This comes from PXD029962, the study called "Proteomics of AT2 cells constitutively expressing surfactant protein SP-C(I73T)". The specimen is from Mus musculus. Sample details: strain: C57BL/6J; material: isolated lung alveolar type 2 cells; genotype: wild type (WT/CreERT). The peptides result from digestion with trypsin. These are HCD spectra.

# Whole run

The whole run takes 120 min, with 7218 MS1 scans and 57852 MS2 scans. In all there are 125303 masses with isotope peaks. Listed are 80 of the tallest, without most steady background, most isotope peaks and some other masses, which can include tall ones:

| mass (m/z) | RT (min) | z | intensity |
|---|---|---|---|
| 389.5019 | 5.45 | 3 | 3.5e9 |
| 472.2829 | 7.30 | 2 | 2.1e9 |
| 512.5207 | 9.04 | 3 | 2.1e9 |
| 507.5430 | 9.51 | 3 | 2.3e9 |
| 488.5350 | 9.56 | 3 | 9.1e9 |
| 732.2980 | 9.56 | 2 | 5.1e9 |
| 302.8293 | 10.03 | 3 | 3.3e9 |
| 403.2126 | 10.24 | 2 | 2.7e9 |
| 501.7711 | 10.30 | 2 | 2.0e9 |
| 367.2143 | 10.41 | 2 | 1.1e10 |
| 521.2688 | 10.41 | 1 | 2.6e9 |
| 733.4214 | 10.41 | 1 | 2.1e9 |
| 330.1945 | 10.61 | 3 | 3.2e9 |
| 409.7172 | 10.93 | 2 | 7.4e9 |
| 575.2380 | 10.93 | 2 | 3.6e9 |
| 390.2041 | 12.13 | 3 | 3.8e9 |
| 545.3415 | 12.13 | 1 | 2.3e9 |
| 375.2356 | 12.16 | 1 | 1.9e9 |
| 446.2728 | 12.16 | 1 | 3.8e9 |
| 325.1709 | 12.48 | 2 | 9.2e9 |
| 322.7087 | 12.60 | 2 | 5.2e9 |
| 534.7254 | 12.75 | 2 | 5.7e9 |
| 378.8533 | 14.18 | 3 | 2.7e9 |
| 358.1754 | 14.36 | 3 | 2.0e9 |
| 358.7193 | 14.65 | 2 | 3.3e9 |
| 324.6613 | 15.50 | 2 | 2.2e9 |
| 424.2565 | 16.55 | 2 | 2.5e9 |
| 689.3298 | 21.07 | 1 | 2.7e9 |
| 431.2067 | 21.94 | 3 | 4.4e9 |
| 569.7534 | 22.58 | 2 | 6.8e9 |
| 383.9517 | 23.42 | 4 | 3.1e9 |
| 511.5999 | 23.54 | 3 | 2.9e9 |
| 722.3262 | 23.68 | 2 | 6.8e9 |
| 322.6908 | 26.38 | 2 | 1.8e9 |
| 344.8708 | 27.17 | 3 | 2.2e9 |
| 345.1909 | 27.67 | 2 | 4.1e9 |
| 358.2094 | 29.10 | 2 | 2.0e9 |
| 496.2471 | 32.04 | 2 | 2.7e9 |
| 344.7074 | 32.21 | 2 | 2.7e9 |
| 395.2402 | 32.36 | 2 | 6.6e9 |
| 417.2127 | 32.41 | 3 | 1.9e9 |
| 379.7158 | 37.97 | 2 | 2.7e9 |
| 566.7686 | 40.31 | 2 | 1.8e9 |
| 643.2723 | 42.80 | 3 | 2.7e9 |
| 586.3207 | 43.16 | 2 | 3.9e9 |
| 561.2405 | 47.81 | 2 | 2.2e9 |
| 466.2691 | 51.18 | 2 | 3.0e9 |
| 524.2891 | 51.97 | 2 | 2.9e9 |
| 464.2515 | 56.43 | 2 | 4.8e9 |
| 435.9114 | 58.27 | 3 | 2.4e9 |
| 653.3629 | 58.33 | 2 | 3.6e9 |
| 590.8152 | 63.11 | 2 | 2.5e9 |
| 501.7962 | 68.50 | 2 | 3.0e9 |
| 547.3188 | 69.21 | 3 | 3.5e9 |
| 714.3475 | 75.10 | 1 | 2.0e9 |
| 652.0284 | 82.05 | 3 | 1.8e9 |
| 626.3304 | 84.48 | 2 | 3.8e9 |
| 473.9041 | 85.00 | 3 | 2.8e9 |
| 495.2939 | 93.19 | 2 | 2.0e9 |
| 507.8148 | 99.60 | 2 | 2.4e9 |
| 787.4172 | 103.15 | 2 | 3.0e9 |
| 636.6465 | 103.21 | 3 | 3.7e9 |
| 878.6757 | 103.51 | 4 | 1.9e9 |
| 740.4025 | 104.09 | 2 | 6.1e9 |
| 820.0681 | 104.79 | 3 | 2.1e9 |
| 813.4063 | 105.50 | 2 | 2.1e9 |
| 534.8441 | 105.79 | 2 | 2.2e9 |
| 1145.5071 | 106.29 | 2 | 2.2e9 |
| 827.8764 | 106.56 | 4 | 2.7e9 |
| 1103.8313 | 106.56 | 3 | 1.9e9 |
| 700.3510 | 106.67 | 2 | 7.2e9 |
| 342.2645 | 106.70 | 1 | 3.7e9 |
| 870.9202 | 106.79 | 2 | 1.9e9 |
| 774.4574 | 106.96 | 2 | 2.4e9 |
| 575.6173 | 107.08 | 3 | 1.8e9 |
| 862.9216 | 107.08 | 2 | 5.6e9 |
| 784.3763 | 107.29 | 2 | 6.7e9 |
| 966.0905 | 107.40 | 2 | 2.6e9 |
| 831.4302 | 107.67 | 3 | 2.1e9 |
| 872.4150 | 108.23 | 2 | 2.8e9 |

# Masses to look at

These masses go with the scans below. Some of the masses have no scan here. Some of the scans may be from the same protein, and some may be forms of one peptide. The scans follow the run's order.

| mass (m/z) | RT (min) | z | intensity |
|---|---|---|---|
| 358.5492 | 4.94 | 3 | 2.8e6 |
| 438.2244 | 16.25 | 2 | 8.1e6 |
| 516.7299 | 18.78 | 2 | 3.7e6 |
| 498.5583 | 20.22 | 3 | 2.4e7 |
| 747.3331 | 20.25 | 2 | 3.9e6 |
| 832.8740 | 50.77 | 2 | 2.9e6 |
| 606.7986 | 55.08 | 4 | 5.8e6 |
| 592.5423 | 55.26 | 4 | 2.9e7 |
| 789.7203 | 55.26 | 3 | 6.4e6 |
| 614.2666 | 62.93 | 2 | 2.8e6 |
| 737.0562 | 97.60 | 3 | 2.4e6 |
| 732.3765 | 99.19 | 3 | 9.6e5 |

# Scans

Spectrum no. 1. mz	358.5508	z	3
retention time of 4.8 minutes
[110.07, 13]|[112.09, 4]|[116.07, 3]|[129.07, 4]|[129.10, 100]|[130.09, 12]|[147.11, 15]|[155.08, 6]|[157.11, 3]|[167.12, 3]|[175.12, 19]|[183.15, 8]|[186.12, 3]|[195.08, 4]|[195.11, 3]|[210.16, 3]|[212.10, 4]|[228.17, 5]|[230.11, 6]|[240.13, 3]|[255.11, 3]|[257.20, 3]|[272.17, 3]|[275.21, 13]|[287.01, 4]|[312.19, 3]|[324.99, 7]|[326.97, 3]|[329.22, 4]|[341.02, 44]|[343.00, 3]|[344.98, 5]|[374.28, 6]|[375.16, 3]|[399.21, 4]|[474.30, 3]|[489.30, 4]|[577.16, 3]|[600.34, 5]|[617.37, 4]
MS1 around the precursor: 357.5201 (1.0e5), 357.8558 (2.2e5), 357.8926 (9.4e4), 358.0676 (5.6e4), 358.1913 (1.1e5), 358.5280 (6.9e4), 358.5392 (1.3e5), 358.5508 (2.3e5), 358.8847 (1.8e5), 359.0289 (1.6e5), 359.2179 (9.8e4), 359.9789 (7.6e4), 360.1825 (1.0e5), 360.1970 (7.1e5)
Best candidate: KVTQQDVKK (prob. 0.99)
Annotated peaks:
147.11	y1
275.21	y2
374.28	y3
489.30	y4
228.17	b2
329.22	b3
129.10	y1-H2O
130.09	y1-NH3
257.20	y2-H2O
600.34	y5-NH3
210.16	b2-H2O
312.19	b3-NH3

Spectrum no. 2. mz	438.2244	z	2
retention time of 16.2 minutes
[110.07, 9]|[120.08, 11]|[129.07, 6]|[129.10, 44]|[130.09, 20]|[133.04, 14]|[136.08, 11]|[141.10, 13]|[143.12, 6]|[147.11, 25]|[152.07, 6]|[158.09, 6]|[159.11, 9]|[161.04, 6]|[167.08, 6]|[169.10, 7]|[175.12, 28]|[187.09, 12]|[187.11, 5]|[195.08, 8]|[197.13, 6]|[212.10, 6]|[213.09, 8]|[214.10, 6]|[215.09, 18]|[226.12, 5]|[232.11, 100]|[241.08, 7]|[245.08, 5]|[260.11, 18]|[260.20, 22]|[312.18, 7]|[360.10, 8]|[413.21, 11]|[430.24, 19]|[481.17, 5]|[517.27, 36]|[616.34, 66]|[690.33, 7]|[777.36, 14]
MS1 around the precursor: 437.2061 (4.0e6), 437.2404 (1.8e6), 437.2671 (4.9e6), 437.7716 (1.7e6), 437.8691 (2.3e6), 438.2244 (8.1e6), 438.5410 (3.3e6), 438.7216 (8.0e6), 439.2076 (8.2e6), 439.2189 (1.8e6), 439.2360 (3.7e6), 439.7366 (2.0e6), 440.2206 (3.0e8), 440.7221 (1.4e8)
Best candidate: C(cam)VVSPTGR (prob. 0.99)
Annotated peaks:
175.12	y1
430.24	y4
517.27	y5
616.34	y6
260.11	b2
158.09	y1-NH3
413.21	y4-NH3
133.04	a1
232.11	a2
159.11	VS-CO internal
169.10	VS-H2O internal
187.11	VS internal

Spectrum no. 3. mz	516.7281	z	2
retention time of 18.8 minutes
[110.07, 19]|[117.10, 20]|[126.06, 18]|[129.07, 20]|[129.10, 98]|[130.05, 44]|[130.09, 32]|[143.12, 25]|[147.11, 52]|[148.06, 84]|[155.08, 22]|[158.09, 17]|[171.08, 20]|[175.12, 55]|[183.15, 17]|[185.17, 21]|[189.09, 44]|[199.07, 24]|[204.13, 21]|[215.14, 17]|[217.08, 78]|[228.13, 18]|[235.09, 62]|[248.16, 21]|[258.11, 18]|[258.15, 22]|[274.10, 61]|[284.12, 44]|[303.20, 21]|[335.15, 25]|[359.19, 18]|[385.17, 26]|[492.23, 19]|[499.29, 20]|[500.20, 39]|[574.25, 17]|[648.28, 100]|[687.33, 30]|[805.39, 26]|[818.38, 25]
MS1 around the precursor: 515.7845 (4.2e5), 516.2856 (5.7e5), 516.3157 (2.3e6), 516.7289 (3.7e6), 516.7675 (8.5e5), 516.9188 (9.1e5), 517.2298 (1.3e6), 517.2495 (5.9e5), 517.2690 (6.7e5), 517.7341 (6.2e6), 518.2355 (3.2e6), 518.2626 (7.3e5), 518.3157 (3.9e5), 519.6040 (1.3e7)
Best candidate: LPGETDGQSE (prob. 0.60)
Annotated peaks:
148.06	y1
235.09	y2
130.05	y1-H2O
217.08	y2-H2O
183.15	a2
274.10	TDG internal
284.12	PGE internal
385.17	PGET internal
500.20	PGETD internal

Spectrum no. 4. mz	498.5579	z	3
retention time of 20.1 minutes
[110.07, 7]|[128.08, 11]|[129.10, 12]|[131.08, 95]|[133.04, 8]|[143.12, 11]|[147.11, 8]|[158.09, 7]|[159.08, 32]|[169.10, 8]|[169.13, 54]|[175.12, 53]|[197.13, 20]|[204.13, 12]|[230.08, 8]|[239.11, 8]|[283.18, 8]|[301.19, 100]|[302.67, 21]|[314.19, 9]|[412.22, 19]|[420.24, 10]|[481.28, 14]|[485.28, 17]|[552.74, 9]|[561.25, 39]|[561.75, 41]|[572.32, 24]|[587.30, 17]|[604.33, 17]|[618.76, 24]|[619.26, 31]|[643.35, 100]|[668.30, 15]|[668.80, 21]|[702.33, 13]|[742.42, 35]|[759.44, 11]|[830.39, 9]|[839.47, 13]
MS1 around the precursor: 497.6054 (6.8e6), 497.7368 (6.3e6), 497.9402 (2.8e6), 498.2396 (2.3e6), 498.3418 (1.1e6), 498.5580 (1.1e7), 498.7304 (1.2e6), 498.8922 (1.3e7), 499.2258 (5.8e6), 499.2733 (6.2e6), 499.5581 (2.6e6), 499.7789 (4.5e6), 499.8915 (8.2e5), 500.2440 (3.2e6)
Best candidate: SAVDNC(cam)QDSWRR (prob. 0.90)
Annotated peaks:
175.12	y1
604.33	y4
302.67	y4^2
561.25	y8^2
618.76	y9^2
668.30	y10^2
159.08	b2
158.09	y1-NH3
314.19	y2-NH3
587.30	y4-NH3
702.33	y5-NH3
830.39	y6-NH3
552.74	y8-NH3^2
131.08	a2
133.04	Imm-C(cam)
561.75	y8^2 M+1
619.26	y9^2 M+1
668.80	y10^2 M+1

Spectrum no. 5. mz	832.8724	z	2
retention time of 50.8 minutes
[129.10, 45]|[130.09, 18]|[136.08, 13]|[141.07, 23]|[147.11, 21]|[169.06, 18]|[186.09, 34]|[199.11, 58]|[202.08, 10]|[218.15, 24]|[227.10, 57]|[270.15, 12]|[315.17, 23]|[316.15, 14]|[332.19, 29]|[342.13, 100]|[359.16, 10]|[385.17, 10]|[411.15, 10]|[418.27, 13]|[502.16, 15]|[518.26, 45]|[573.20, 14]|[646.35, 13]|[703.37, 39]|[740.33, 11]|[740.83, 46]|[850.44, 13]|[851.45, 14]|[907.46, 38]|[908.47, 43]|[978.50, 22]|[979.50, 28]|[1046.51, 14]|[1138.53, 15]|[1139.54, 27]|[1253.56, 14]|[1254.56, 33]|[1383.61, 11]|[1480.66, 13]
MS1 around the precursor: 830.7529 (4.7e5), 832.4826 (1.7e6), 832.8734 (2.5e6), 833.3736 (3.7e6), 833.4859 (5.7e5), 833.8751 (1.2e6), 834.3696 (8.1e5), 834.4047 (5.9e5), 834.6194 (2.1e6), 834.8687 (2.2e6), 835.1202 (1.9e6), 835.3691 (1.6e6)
Best candidate: ANPEDC(cam)AGFGKGENAK (prob. 0.99)
Annotated peaks:
147.11	y1
218.15	y2
332.19	y3
518.26	y5
646.35	y6
703.37	y7
850.44	y8
907.46	y9
978.50	y10
1138.53	y11
1253.56	y12
740.33	y14^2
186.09	b2
129.10	y1-H2O
130.09	y1-NH3
315.17	y3-NH3
169.06	b2-NH3
342.13	PED internal
502.16	PEDC(cam) internal
573.20	PEDC(cam)A internal
851.45	y8 M+1
908.47	y9 M+1

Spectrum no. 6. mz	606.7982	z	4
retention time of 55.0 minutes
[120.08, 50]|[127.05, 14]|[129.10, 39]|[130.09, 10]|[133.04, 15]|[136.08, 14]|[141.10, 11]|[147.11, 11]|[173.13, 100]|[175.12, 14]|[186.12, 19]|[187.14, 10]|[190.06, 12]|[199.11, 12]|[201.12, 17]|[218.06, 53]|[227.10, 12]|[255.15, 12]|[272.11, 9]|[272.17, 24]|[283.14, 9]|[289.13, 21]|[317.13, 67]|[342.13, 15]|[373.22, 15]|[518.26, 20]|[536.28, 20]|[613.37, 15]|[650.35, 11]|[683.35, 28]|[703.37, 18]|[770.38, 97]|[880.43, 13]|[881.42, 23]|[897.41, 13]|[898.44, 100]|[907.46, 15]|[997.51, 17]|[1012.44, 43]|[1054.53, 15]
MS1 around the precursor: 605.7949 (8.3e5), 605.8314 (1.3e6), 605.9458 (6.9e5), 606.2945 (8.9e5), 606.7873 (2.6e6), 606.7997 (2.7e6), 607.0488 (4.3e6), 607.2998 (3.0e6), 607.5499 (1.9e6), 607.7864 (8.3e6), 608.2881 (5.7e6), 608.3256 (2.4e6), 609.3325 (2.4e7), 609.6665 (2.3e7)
Best candidate: (cam)-ITNKVFANPEDC(cam)AGFGKGENAK (prob. 0.25) / ITNK(cam)VFANPEDC(cam)AGFGKGENAK (prob. 0.15)
Annotated peaks, taking the likeliest candidate:
147.11	y1
518.26	y5
703.37	y7
907.46	y9
613.37	b5
129.10	y1-H2O
130.09	y1-NH3
201.12	y2-NH3
120.08	Imm-F
133.04	Imm-C(cam)

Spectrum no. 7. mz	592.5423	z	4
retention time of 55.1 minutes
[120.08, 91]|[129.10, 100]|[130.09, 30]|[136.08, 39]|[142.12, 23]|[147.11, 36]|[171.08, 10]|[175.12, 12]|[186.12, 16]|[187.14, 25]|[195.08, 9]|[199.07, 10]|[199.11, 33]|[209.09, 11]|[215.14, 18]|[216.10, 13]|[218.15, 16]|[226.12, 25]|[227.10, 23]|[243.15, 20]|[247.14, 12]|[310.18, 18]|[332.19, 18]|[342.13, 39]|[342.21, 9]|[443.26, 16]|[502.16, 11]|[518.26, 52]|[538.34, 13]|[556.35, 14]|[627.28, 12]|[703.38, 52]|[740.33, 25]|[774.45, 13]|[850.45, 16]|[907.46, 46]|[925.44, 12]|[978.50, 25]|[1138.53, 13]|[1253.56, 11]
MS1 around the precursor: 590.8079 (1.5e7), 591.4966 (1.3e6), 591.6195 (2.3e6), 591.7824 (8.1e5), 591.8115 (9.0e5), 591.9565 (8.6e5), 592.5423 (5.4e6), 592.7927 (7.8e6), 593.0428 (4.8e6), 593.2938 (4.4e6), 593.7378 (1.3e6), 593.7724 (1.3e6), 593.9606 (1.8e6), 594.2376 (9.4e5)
Against scan 5, this peptide measures about 702.41 Da heavier. The peaks in common include scan 5's y5, y7, y8, y9, y10, y11, y12 and y14^2.
Best candidate: ITNKVFANPEDC(cam)AGFGKGENAK (prob. 0.99)
Annotated peaks:
147.11	y1
218.15	y2
332.19	y3
518.26	y5
703.38	y7
850.45	y8
907.46	y9
978.50	y10
1138.53	y11
1253.56	y12
627.28	y12^2
740.33	y14^2
215.14	b2
556.35	b5
774.45	b7
925.44	b17^2
129.10	y1-H2O
130.09	y1-NH3
538.34	b5-H2O
187.14	a2
186.12	GK internal
199.11	PE-CO internal
209.09	PE-H2O internal
216.10	TN internal
227.10	PE internal
243.15	NK internal
247.14	VF internal
342.13	PED internal
342.21	NKV internal
443.26	TNKV internal
502.16	PEDC(cam) internal
120.08	Imm-F

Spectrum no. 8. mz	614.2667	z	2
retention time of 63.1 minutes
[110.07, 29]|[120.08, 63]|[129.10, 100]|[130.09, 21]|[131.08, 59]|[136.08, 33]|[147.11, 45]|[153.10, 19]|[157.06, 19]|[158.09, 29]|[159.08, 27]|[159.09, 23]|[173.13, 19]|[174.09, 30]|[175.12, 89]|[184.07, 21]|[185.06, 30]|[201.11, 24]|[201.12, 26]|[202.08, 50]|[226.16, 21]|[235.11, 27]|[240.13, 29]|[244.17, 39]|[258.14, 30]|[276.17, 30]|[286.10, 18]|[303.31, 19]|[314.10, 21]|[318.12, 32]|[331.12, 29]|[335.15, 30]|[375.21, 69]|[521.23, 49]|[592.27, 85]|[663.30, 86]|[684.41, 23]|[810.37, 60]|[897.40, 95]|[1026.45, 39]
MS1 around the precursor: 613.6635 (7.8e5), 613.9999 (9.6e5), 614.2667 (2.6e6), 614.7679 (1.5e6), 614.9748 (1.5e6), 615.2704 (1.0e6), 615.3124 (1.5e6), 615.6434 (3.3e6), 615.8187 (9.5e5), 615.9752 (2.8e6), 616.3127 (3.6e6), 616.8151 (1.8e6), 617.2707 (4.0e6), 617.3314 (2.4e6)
Best candidate: NSESFAAWC(cam)R (prob. 0.99)
Annotated peaks:
175.12	y1
335.15	y2
521.23	y3
592.27	y4
663.30	y5
810.37	y6
897.40	y7
1026.45	y8
202.08	b2
331.12	b3
158.09	y1-NH3
318.12	y2-NH3
184.07	b2-H2O
185.06	b2-NH3
314.10	b3-NH3
174.09	a2
235.11	SF internal
120.08	Imm-F
159.09	Imm-W

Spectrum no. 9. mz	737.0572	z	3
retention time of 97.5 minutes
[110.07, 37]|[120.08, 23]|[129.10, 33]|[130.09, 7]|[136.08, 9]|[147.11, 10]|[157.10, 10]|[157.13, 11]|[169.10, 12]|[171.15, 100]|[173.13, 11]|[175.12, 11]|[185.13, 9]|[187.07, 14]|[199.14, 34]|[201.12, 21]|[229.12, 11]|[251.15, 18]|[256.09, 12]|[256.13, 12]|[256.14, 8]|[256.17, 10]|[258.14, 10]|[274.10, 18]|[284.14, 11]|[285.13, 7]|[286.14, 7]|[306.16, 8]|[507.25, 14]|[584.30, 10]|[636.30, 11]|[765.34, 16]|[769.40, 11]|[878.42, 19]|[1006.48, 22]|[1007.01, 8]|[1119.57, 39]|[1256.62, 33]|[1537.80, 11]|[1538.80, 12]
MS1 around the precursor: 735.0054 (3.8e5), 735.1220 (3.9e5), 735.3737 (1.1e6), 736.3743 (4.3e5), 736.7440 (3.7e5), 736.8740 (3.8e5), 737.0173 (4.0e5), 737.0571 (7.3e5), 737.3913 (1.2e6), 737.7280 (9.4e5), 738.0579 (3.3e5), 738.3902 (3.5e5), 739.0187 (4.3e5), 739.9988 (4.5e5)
Best candidate: VVGESLSPALHLQLEESTGSR (prob. 0.99)
Annotated peaks:
175.12	y1
507.25	y5
636.30	y6
765.34	y7
878.42	y8
1006.48	y9
1119.57	y10
1256.62	y11
1537.80	y14
199.14	b2
256.17	b3
769.40	b8
171.15	a2
129.10	VG-CO internal
157.10	VG internal
157.13	AL-CO internal
169.10	PA internal
173.13	SL-CO internal
185.13	AL internal
187.07	GE internal
201.12	SL internal
251.15	LH internal
256.09	GES-H2O internal
256.13	SPA internal
274.10	GES internal
286.14	VGE internal
110.07	Imm-H
1538.80	y14 M+1

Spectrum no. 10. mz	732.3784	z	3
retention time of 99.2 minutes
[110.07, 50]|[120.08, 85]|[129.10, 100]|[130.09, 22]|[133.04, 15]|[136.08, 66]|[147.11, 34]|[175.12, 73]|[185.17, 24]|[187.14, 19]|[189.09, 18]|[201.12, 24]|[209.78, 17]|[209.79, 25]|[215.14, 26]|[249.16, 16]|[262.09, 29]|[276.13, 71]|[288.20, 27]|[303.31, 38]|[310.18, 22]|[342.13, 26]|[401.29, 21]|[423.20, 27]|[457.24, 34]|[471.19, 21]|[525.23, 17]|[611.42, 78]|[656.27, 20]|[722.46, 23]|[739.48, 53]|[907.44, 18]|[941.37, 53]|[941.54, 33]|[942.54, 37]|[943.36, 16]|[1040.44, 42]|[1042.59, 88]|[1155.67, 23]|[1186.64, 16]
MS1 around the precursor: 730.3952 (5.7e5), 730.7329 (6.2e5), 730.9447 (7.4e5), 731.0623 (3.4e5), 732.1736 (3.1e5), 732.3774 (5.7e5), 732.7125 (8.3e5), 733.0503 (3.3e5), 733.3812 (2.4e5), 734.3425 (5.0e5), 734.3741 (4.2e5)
Best candidate: C(cam)NLHMNGNVITSDQPILLR (prob. 0.99)
Annotated peaks:
175.12	y1
288.20	y2
401.29	y3
611.42	y5
739.48	y6
941.54	y8
1042.59	y9
1155.67	y10
525.23	b4
656.27	b5
941.37	b8
471.19	b8^2
1040.44	b9
722.46	y6-NH3
133.04	a1
187.14	IT-CO internal
189.09	TS internal
215.14	IT internal
110.07	Imm-H
942.54	y8 M+1

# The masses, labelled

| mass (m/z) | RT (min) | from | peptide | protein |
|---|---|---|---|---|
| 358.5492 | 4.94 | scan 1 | KVTQQDVKK | Rdx |
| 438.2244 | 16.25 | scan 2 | C(cam)VVSPTGR | Lyplal1 |
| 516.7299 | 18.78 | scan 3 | LPGETDGQSE (uncertain) | Lyplal1, if the peptide is right |
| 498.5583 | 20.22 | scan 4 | SAVDNC(cam)QDSWRR | Pgd |
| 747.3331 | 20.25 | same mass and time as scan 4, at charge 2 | SAVDNC(cam)QDSWRR | Pgd |
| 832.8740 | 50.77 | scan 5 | ANPEDC(cam)AGFGKGENAK | Mgst1 |
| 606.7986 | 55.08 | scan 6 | (cam)-ITNKVFANPEDC(cam)AGFGKGENAK (only a guess) | Mgst1, if the peptide is right |
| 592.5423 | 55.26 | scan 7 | ITNKVFANPEDC(cam)AGFGKGENAK | Mgst1 |
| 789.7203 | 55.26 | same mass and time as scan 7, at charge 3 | ITNKVFANPEDC(cam)AGFGKGENAK | Mgst1 |
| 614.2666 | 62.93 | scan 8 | NSESFAAWC(cam)R | Lratd2 |
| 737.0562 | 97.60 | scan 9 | VVGESLSPALHLQLEESTGSR | Sptlc1 |
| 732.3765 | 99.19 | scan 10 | C(cam)NLHMNGNVITSDQPILLR | Poldip3 |

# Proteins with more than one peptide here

- Scans 5 and 7: 2 peptides of Microsomal glutathione S-transferase 1 (Mgst1, Q91VS7). These scans cover residues 39-60 of its 155 residues. Scan 6 may belong here too.